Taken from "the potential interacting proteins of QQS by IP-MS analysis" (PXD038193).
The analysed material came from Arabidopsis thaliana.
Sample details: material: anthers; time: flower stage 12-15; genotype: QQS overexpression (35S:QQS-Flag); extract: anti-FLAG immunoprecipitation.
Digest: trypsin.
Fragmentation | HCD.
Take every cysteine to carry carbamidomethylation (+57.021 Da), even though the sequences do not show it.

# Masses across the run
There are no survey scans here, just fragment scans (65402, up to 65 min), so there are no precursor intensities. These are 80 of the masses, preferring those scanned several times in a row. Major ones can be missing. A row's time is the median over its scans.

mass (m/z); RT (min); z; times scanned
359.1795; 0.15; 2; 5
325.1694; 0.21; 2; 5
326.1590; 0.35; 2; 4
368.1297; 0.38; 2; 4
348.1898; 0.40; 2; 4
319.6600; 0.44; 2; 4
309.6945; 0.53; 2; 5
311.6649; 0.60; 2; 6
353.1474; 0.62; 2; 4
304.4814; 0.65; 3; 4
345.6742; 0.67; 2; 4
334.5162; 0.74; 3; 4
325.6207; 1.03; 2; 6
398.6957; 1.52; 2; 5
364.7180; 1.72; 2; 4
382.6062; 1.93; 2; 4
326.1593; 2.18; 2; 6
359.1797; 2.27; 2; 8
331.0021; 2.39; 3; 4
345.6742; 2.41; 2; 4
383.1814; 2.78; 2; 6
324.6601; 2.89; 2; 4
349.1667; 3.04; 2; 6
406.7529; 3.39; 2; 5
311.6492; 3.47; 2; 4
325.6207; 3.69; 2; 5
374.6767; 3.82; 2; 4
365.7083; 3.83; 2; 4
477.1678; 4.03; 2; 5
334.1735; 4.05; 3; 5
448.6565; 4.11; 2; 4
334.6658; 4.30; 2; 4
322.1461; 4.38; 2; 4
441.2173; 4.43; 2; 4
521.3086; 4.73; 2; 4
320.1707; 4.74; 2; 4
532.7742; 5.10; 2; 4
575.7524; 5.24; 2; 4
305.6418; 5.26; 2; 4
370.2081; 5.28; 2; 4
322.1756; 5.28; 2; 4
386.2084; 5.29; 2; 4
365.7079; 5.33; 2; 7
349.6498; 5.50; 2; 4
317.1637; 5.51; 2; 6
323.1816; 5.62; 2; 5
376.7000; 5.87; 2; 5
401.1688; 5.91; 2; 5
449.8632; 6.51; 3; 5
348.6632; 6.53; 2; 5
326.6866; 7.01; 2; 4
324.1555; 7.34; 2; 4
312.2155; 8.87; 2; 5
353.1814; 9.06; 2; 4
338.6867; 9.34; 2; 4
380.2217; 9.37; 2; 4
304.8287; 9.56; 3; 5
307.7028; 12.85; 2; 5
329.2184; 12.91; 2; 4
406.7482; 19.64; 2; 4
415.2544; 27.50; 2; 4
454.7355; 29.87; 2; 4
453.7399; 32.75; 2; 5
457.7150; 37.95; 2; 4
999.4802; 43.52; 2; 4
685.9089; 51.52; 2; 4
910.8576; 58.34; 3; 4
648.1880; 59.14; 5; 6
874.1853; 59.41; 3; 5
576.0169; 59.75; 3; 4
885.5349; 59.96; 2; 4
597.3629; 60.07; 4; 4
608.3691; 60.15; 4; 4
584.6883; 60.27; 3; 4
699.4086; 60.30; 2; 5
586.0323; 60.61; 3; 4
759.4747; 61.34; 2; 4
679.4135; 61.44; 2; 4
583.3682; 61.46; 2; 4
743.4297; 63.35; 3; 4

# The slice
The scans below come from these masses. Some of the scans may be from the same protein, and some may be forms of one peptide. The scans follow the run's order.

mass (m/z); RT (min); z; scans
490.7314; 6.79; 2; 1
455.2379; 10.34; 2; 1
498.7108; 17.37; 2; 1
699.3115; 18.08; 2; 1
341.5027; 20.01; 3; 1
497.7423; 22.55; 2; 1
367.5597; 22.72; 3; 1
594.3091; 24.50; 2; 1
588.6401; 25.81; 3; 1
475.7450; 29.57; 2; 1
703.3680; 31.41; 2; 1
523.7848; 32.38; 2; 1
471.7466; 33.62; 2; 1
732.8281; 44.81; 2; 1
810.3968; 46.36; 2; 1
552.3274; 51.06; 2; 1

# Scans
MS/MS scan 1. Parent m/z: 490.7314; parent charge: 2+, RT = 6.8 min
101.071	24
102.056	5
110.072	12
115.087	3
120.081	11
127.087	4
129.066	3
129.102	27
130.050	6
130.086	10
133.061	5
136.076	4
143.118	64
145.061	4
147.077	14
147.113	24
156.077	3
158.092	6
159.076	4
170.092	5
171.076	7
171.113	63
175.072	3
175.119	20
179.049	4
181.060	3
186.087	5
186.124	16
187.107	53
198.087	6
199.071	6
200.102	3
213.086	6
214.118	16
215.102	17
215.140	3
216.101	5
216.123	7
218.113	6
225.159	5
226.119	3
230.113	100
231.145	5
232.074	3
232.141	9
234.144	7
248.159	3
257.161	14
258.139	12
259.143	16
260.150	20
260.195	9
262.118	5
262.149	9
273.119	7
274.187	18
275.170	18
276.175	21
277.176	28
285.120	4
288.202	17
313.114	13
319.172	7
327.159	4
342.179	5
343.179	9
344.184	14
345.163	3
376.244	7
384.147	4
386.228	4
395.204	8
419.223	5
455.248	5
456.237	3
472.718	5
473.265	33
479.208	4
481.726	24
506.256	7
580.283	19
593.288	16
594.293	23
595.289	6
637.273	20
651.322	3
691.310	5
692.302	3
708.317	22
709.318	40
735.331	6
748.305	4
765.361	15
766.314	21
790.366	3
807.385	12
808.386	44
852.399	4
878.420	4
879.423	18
Leading candidate: QSGGAGQYGR
Reliability: 0.90
Source protein: Elongation factor G-1, mitochondrial (MEFG1, Q9C641) (or a close relative)
Peaks accounted for: 101.071 is a1; 136.076 is imm(Y); 158.092 is y1-NH3; 175.119 is y1; 198.087 is b2-H2O; 199.071 is b2-NH3; 216.101 is b2; 232.141 is y2; 273.119 is b3; 313.114 is b4-NH3; 384.147 is b5-NH3; 395.204 is y3; 481.726 is p-H2O^2; 580.283 is y5; 651.322 is y6; 691.310 is y7-NH3; 765.361 is y8; 852.399 is y9

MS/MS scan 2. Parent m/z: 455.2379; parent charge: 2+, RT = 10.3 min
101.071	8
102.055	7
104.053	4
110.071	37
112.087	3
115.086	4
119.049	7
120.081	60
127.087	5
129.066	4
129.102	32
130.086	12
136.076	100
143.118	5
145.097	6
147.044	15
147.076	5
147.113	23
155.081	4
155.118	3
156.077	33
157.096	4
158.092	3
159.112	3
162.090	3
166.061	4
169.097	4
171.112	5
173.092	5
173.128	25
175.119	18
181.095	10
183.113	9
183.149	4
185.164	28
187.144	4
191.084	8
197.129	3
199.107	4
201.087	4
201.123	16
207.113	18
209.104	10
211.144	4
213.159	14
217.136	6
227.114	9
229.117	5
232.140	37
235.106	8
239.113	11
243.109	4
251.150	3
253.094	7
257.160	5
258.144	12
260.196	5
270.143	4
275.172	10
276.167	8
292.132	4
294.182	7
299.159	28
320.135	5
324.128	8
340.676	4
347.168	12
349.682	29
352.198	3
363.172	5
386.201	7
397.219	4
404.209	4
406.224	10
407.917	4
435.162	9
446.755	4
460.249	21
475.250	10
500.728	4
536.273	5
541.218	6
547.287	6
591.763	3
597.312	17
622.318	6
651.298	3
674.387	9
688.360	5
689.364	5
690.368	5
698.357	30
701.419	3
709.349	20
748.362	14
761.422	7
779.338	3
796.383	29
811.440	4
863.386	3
Leading candidate: ISSFAEQK
Reliability: 0.99
Source protein: External alternative NAD(P)H-ubiquinone oxidoreductase B1, mitochondrial (NDB1, Q1JPL4)
Peaks accounted for: 101.071 is imm(Q); 102.055 is imm(E); 120.081 is imm(F); 129.102 is y1-H2O; 130.086 is y1-NH3; 147.113 is y1; 173.128 is a2; 183.113 is b2-H2O; 201.123 is b2; 257.160 is y2-H2O; 258.144 is y2-NH3; 270.143 is b3-H2O; 275.172 is y2; 386.201 is y3-H2O; 404.209 is y3; 475.250 is y4; 622.318 is y5; 709.349 is y6; 796.383 is y7

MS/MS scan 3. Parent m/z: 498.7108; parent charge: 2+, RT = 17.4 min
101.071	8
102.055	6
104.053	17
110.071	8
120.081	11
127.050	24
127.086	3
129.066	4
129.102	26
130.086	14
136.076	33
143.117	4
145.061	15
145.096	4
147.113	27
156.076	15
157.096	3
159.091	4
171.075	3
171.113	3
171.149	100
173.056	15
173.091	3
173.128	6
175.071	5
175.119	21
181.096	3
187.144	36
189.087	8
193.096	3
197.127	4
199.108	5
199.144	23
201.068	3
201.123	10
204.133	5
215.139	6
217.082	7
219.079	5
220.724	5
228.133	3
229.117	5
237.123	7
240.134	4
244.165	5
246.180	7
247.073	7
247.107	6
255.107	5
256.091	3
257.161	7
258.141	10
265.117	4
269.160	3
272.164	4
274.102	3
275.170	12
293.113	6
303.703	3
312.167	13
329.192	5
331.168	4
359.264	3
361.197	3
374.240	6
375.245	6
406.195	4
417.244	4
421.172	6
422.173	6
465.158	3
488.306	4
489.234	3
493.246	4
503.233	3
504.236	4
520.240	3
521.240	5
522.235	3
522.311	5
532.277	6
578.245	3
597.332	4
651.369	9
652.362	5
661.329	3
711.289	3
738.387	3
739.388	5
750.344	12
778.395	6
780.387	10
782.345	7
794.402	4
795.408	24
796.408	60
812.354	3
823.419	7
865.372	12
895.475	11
Leading candidate: MDSMDLER
Reliability: 0.90
Source protein: Elongation factor G-1, mitochondrial (MEFG1, Q9C641) (or a close relative)
Peaks accounted for: 102.055 is imm(E); 104.053 is imm(M); 175.119 is y1; 219.079 is a2; 247.073 is b2; 417.244 is y3; 532.277 is y4; 750.344 is y6; 865.372 is y7
Apparently also in the isolation window: GDGDYELVK [z=2] - 147.113 is y1; 173.056 is b2; 246.180 is y2; 359.264 is y3; 488.306 is y4; 651.369 is y5; 823.419 is y7

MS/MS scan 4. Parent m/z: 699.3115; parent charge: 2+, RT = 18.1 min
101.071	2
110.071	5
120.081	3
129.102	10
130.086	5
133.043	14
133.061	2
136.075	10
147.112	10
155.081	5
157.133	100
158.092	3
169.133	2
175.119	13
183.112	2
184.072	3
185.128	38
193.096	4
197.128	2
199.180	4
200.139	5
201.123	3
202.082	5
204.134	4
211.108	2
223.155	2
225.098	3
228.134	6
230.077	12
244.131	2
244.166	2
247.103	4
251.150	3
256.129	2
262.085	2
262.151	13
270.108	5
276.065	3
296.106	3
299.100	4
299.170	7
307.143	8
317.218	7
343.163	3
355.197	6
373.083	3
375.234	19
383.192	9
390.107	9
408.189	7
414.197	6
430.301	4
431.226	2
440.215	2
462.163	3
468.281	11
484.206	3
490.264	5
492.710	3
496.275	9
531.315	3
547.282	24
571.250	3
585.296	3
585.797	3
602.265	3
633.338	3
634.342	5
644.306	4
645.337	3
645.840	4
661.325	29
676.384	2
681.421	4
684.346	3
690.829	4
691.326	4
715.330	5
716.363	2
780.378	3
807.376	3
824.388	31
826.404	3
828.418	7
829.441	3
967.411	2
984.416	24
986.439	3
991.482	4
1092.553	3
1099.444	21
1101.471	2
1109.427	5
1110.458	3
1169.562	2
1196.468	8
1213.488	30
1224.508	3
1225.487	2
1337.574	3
Leading candidate: AINDCYNGDLSR
Reliability: 0.50
Runners-up: ALNDCYNGDLSR - 0.50
The sequence fits with Ile and with Leu.
Source protein: Gamma-interferon-responsive lysosomal thiol protein (GILT, Q9SV73)
Fragments explained for the first candidate: 133.043 is imm(C(cam)); 136.075 is imm(Y); 157.133 is a2; 158.092 is y1-NH3; 175.119 is y1; 183.112 is int LS-H2O; 185.128 is b2; 200.139 is int IN-CO; 201.123 is int LS; 202.082 is int ND-CO; 228.134 is int IN; 230.077 is int ND; 262.151 is y2; 276.065 is int DC; 299.170 is b3; 343.163 is int IND; 375.234 is y3; 390.107 is int NDC; 414.197 is b4; 490.264 is y4; 492.710 is y8^2; 547.282 is y5; 661.325 is y6; 824.388 is y7; 984.416 is y8; 1099.444 is y9; 1196.468 is y10-NH3; 1213.488 is y10

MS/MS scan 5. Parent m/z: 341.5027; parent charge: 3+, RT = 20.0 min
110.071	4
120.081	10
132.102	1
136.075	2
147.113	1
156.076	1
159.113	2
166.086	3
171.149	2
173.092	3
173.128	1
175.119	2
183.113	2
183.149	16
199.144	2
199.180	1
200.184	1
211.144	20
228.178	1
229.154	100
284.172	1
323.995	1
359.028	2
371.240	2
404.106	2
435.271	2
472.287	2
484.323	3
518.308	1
Leading candidate: AEFDYLHK
Reliability: 0.90
Source protein: Elongation factor G-1, mitochondrial (MEFG1, Q9C641) (or a close relative)
Peaks accounted for: 110.071 is imm(H); 120.081 is imm(F); 136.075 is imm(Y); 147.113 is y1; 173.092 is a2; 284.172 is y2

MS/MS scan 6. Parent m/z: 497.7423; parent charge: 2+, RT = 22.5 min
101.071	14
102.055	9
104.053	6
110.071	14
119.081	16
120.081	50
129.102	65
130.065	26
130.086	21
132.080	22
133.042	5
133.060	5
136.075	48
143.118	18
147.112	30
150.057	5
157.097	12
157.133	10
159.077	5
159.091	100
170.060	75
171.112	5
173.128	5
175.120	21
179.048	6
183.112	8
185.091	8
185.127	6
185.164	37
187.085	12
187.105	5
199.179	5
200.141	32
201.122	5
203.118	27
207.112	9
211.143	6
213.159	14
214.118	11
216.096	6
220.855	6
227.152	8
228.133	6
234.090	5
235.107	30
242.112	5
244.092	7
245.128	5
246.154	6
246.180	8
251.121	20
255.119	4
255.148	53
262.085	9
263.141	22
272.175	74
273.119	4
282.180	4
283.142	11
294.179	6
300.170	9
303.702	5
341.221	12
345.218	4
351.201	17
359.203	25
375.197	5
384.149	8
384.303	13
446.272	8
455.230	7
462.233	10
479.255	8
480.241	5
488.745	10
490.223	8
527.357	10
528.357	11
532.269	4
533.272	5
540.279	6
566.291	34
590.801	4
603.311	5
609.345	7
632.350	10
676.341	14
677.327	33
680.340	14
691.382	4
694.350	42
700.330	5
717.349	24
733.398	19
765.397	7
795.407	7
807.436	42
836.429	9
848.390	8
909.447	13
Leading candidate: TCTWTIGR
Reliability: 0.90
Source protein: AP-3 complex subunit mu (AP3M, F4I562)
Peaks accounted for: 133.042 is imm(C(cam)); 159.091 is imm(W); 175.120 is y1; 234.090 is a2; 262.085 is b2; 446.272 is y4; 632.350 is y5; 733.398 is y6
Apparently also in the isolation window: VLTTGINGELHPSR [z=3] - 213.159 is b2; 359.203 is y3; 609.345 is y5; 795.407 is y7; 909.447 is y8

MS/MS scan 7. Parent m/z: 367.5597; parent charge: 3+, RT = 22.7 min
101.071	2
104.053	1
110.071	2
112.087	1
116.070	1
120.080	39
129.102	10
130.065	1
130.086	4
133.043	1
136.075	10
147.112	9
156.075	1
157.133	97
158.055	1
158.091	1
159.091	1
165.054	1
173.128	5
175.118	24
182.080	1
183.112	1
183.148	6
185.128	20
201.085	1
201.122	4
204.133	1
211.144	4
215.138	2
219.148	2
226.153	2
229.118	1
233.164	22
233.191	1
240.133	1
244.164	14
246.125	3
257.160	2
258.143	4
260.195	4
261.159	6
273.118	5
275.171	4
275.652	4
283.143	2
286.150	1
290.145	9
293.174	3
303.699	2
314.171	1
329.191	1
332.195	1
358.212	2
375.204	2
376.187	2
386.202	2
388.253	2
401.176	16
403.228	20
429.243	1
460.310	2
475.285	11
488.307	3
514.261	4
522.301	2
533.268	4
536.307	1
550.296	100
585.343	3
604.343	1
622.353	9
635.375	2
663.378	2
Leading candidate: ISGVGTVLINK
Reliability: 0.35
Source protein: Uncharacterized protein (C24_LOCUS9445, A0A5S9X2Z9), if the peptide is right
Peaks accounted for: 129.102 is y1-H2O; 130.086 is y1-NH3; 147.112 is y1; 173.128 is a2; 183.112 is b2-H2O; 201.122 is b2; 240.133 is b3-H2O; 244.164 is y4^2; 258.143 is b3

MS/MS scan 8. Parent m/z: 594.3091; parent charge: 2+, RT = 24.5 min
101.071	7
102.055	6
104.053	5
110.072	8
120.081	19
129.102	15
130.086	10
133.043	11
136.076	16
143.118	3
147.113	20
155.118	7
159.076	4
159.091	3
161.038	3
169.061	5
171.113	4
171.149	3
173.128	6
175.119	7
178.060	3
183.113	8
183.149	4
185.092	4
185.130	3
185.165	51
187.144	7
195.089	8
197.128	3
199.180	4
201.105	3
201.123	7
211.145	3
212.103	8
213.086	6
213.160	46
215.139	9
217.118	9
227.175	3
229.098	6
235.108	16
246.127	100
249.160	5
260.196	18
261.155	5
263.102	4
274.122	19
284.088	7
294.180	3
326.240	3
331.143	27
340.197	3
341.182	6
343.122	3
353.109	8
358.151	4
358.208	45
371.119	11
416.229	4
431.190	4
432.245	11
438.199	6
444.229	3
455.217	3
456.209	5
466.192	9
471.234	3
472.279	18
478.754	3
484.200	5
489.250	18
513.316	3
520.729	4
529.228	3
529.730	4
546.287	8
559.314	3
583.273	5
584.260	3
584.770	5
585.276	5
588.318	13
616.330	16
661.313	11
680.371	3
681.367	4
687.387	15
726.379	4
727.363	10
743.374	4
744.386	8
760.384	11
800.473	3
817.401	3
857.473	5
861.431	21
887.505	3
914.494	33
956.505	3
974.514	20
Leading candidate: CIGLQGSPDLK
Reliability: 0.99
Source protein: Asparagine synthetase [glutamine-hydrolyzing] 2 (ASN2, Q9LV77)
Peaks accounted for: 101.071 is imm(Q); 129.102 is y1-H2O; 130.086 is y1-NH3; 133.043 is a1; 147.113 is y1; 246.127 is a2; 260.196 is y2; 274.122 is b2; 331.143 is b3; 416.229 is a4; 444.229 is b4; 472.279 is y4; 559.314 is y5; 616.330 is y6; 726.379 is y7-H2O; 727.363 is y7-NH3; 744.386 is y7; 857.473 is y8; 914.494 is y9

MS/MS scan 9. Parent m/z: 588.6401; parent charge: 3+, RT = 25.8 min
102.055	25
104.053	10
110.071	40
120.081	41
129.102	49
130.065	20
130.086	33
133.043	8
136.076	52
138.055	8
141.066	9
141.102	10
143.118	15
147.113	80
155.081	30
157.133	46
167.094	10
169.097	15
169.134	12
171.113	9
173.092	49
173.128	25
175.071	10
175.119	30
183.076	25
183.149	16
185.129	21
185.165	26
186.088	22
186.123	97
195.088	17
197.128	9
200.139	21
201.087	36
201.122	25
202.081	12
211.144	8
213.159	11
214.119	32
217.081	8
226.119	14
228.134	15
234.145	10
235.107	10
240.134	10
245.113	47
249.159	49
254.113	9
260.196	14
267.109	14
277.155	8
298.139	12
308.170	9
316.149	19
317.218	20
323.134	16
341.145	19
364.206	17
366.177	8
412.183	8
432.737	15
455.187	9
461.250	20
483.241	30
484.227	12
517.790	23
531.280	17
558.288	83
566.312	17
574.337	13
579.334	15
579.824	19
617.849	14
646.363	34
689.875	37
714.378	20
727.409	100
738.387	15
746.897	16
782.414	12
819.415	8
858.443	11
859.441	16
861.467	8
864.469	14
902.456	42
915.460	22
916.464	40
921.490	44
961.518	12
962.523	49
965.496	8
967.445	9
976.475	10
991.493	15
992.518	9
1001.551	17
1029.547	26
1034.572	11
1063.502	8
Leading candidate: EAANSGSLIGHPVENLR
Reliability: 0.99
Source protein: Elongation factor G-1, mitochondrial (MEFG1, Q9C641) (or a close relative)
Peaks accounted for: 102.055 is a1; 110.071 is imm(H); 173.092 is a2; 175.119 is y1; 183.076 is b2-H2O; 201.087 is b2; 254.113 is b3-H2O; 308.170 is int IGH; 364.206 is y6^2; 432.737 is y7^2; 455.187 is b5-H2O; 461.250 is y8^2; 517.790 is y9^2; 574.337 is y10^2; 617.849 is y11^2; 646.363 is y12^2; 689.875 is y13^2; 727.409 is y6; 738.387 is y14-NH3^2; 746.897 is y14^2; 782.414 is y15^2; 864.469 is y7; 921.490 is y8; 1034.572 is y9

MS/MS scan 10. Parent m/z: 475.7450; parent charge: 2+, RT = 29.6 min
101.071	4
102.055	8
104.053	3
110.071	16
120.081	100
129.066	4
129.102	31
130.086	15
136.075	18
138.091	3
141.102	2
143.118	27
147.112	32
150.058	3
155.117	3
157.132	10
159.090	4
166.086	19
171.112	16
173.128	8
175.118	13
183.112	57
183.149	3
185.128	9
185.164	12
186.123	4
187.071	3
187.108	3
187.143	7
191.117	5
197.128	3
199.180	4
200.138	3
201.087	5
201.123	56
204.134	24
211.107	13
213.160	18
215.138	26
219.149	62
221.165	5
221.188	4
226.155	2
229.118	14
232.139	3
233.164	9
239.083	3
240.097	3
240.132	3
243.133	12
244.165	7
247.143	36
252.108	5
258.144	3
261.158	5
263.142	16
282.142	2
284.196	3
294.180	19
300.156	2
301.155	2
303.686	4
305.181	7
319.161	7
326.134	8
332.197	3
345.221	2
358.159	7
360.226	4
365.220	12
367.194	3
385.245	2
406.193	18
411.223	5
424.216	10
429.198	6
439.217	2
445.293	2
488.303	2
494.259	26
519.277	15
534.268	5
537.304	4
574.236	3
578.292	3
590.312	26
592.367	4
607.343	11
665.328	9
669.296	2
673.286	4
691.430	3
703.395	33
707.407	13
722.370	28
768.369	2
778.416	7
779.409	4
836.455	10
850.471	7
Leading candidate: EVDIEAFK
Reliability: 0.99
Source protein: External alternative NAD(P)H-ubiquinone oxidoreductase B1, mitochondrial (NDB1, Q1JPL4)
Peaks accounted for: 102.055 is a1; 120.081 is imm(F); 129.102 is y1-H2O; 130.086 is y1-NH3; 147.112 is y1; 201.123 is a2; 211.107 is b2-H2O; 229.118 is b2; 294.180 is y2; 326.134 is b3-H2O; 358.159 is int DIE; 365.220 is y3; 411.223 is y7^2; 429.198 is int DIEA; 439.217 is b4-H2O; 494.259 is y4; 590.312 is y5-NH3; 607.343 is y5; 722.370 is y6
Apparently also in the isolation window: GLISCITGK [z=2] - 171.112 is b2; 204.134 is y2; 284.196 is b3; 305.181 is y3; 578.292 is y5; 665.328 is y6; 778.416 is y7

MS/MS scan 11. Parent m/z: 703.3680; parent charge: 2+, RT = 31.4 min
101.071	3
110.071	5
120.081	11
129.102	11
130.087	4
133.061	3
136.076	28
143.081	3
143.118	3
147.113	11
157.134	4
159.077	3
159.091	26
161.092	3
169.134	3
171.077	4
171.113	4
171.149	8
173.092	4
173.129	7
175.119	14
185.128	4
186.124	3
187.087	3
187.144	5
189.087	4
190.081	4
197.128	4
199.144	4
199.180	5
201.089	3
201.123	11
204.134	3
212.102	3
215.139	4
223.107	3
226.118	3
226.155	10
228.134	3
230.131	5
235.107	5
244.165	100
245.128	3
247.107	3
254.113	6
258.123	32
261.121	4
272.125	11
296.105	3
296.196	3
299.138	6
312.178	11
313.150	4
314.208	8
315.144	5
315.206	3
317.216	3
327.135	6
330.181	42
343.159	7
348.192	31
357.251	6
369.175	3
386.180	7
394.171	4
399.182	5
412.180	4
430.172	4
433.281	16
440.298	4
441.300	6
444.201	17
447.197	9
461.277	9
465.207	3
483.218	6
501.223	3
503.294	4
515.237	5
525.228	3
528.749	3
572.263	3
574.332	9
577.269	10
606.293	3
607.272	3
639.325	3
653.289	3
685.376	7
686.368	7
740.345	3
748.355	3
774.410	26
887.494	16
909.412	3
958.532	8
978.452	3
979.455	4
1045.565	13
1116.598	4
Leading candidate: STTASALAEATNLR
Reliability: 0.99
Source protein: Adenylate kinase isoenzyme 6 homolog (AAK6, Q9FJI1)
Peaks accounted for: 161.092 is a2; 171.077 is b2-H2O; 175.119 is y1; 189.087 is b2; 272.125 is b3-H2O; 343.159 is b4-H2O; 503.294 is y4; 574.332 is y5; 774.410 is y7; 887.494 is y8; 958.532 is y9; 1045.565 is y10; 1116.598 is y11

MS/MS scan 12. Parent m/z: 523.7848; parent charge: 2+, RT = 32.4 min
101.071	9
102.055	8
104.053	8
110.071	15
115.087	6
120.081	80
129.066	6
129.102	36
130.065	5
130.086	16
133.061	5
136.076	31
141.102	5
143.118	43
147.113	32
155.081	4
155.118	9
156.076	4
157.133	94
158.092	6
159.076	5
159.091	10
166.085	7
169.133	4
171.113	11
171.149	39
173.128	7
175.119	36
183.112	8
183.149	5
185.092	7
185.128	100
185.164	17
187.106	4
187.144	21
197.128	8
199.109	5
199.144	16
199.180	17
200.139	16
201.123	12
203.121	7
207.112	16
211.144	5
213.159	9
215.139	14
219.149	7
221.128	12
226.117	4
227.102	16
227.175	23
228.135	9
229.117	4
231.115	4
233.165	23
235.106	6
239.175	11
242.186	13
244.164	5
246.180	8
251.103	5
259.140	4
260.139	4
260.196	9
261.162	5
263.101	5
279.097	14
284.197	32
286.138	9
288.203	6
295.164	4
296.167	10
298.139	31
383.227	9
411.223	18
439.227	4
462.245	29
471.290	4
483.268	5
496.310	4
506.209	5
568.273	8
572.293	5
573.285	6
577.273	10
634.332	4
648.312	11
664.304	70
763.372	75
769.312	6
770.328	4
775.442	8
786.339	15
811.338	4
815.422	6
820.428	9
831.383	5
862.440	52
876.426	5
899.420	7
Leading candidate: ALVVSDWTR
Reliability: 0.99
Source protein: External alternative NAD(P)H-ubiquinone oxidoreductase B1, mitochondrial (NDB1, Q1JPL4)
Peaks accounted for: 157.133 is a2; 158.092 is y1-NH3; 159.091 is imm(W); 175.119 is y1; 185.128 is b2; 259.140 is y2-NH3; 284.197 is b3; 462.245 is y3; 577.273 is y4; 664.304 is y5; 763.372 is y6; 862.440 is y7

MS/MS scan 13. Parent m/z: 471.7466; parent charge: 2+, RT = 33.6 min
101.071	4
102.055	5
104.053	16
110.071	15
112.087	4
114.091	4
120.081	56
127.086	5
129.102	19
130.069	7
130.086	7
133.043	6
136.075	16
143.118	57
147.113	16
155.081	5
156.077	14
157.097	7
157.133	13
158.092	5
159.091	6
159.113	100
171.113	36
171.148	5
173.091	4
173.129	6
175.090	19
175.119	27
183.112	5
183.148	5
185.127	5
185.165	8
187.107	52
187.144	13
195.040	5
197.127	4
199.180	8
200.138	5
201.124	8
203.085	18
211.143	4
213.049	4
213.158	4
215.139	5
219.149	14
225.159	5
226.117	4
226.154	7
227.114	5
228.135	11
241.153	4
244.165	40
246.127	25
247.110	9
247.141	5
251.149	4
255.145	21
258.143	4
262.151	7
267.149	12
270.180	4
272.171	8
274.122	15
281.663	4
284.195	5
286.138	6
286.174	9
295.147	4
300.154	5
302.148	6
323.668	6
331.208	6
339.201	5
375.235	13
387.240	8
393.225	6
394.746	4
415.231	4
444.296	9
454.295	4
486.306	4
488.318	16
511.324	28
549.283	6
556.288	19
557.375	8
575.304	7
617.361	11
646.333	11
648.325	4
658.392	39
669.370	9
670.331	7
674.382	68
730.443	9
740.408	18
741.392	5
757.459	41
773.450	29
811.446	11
Leading candidate: MAAIYAFR
Reliability: 0.99
Source protein: Elongation factor G-1, mitochondrial (MEFG1, Q9C641) (or a close relative)
Peaks accounted for: 104.053 is imm(M); 112.087 is imm(R-NH3); 120.081 is imm(F); 136.075 is imm(Y); 158.092 is y1-NH3; 175.090 is a2; 175.119 is y1; 203.085 is b2; 246.127 is a3; 274.122 is b3; 393.225 is y3; 556.288 is y4; 669.370 is y5; 740.408 is y6; 811.446 is y7

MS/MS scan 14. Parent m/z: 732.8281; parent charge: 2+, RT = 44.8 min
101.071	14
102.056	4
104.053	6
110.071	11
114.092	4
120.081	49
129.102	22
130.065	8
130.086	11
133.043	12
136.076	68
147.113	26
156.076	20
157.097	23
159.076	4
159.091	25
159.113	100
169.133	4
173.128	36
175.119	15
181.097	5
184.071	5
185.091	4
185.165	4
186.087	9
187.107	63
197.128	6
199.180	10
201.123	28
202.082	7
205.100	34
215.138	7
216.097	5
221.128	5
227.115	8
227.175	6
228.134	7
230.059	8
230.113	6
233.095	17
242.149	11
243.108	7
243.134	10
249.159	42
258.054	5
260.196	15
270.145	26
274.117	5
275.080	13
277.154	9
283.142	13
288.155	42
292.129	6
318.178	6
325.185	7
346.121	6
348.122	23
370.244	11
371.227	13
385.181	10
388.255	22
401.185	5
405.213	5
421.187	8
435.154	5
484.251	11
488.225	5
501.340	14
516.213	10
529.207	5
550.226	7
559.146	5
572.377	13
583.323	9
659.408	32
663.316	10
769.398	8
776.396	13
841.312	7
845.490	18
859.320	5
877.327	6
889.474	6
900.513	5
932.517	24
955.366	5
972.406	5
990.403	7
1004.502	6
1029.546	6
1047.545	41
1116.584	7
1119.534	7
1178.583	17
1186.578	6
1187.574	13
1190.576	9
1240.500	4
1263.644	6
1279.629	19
Leading candidate: CNADDILLEMDR
Reliability: 0.90
Source protein: Probable methyltransferase PMT2 (At1g26850, B9DFI7)
Peaks accounted for: 102.056 is imm(E); 104.053 is imm(M); 133.043 is a1; 175.119 is y1; 258.054 is b2-NH3; 275.080 is b2; 346.121 is b3; 421.187 is y3; 550.226 is y4; 559.146 is b5-NH3; 663.316 is y5; 776.396 is y6; 889.474 is y7; 1004.502 is y8; 1119.534 is y9; 1190.576 is y10

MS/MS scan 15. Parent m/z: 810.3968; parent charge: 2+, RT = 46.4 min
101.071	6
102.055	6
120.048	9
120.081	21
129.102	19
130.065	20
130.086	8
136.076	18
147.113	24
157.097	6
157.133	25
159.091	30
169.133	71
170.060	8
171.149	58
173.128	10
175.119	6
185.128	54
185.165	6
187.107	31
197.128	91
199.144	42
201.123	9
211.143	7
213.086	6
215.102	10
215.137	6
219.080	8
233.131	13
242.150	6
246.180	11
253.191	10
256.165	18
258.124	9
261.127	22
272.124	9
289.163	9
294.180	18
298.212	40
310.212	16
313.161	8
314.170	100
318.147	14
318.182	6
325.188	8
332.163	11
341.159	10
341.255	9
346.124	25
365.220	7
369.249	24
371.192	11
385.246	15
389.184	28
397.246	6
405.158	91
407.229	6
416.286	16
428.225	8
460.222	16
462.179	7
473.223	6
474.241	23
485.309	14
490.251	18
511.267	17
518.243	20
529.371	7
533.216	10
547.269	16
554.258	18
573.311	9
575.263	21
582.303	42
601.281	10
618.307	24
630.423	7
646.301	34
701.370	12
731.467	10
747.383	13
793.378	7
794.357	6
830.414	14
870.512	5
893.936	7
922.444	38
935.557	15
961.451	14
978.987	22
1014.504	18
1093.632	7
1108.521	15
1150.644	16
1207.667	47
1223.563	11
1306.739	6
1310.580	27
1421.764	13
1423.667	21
Leading candidate: PVISDFMEQVGQGGR
Reliability: 0.99
Source protein: External alternative NAD(P)H-ubiquinone oxidoreductase B1, mitochondrial (NDB1, Q1JPL4)
Peaks accounted for: 101.071 is imm(Q); 102.055 is imm(E); 120.081 is imm(F); 169.133 is a2; 175.119 is y1; 197.128 is b2; 289.163 is y3; 310.212 is b3; 369.249 is a4; 397.246 is b4; 474.241 is y5; 573.311 is y6; 701.370 is y7; 830.414 is y8; 961.451 is y9; 1108.521 is y10; 1223.563 is y11; 1310.580 is y12; 1423.667 is y13

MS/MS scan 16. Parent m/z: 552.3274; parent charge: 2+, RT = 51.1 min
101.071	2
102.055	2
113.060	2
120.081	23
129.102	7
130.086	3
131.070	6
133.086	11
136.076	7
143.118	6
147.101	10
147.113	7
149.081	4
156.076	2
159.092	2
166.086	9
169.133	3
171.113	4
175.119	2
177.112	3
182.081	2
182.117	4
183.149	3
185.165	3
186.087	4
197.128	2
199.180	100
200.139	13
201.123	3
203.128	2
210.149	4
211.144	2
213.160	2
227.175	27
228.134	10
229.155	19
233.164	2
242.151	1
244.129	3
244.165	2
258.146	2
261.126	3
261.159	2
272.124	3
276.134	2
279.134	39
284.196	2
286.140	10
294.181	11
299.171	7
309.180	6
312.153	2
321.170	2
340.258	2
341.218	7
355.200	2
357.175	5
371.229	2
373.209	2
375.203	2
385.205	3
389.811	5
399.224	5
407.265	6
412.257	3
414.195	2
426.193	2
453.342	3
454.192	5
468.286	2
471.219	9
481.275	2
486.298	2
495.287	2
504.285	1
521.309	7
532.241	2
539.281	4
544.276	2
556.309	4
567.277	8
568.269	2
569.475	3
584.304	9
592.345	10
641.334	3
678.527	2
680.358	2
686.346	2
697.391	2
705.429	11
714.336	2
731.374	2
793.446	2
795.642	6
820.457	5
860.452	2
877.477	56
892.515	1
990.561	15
Leading candidate: ILGDIANIFK
Reliability: 0.99
Source protein: External alternative NAD(P)H-ubiquinone oxidoreductase B1, mitochondrial (NDB1, Q1JPL4)
Peaks accounted for: 120.081 is imm(F); 129.102 is y1-H2O; 130.086 is y1-NH3; 143.118 is int LG-CO; 147.113 is y1; 171.113 is int LG; 186.087 is int AN; 199.180 is a2; 200.139 is int NI-CO; 227.175 is b2; 228.134 is int NI; 233.164 is int IF-CO; 261.159 is int IF; 284.196 is b3; 286.140 is int LGD; 294.181 is y2; 299.171 is int IAN; 357.175 is int GDIA; 371.229 is a4; 375.203 is int NIF; 399.224 is b4; 407.265 is y3; 412.257 is int IANI; 414.195 is int DIAN; 504.285 is y4-NH3; 521.309 is y4; 592.345 is y5; 680.358 is b7-NH3; 697.391 is b7; 705.429 is y6; 793.446 is b8-NH3; 820.457 is y7; 860.452 is y8-NH3; 877.477 is y8; 990.561 is y9

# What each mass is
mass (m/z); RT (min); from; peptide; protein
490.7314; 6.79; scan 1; QSGGAGQYGR; MEFG1 (or a close relative)
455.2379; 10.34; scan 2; ISSFAEQK; NDB1
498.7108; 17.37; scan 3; MDSMDLER; MEFG1 (or a close relative)
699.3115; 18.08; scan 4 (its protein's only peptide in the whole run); AINDCYNGDLSR (I or L uncertain); GILT (rests on one peptide)
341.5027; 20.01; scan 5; AEFDYLHK; MEFG1 (or a close relative)
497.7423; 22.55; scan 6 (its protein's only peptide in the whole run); TCTWTIGR; AP3M (rests on one peptide)
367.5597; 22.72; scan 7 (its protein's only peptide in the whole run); ISGVGTVLINK (only a guess); Uncharacterized protein (A0A5S9X2Z9), if the peptide is right (rests on one peptide)
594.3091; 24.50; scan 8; CIGLQGSPDLK; ASN2
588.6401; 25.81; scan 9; EAANSGSLIGHPVENLR; MEFG1 (or a close relative)
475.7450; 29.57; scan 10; EVDIEAFK; NDB1
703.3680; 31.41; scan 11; STTASALAEATNLR; AAK6
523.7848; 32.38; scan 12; ALVVSDWTR; NDB1
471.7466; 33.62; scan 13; MAAIYAFR; MEFG1 (or a close relative)
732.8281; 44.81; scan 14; CNADDILLEMDR; At1g26850
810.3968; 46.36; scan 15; PVISDFMEQVGQGGR; NDB1
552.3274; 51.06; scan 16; ILGDIANIFK; NDB1

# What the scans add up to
- Scans 1, 3, 5, 9 and 13: 5 peptides of Elongation factor G-1, mitochondrial (MEFG1, Q9C641). These scans cover residues 108-115, 545-552, 554-563, 604-620 and 640-647 of its 754 residues. Each could also come from a close relative.
- Scans 2, 10, 12, 15 and 16: 5 peptides of External alternative NAD(P)H-ubiquinone oxidoreductase B1, mitochondrial (NDB1, Q1JPL4). These scans cover residues 271-278, 328-342, 373-382, 437-444 and 552-560 of its 571 residues.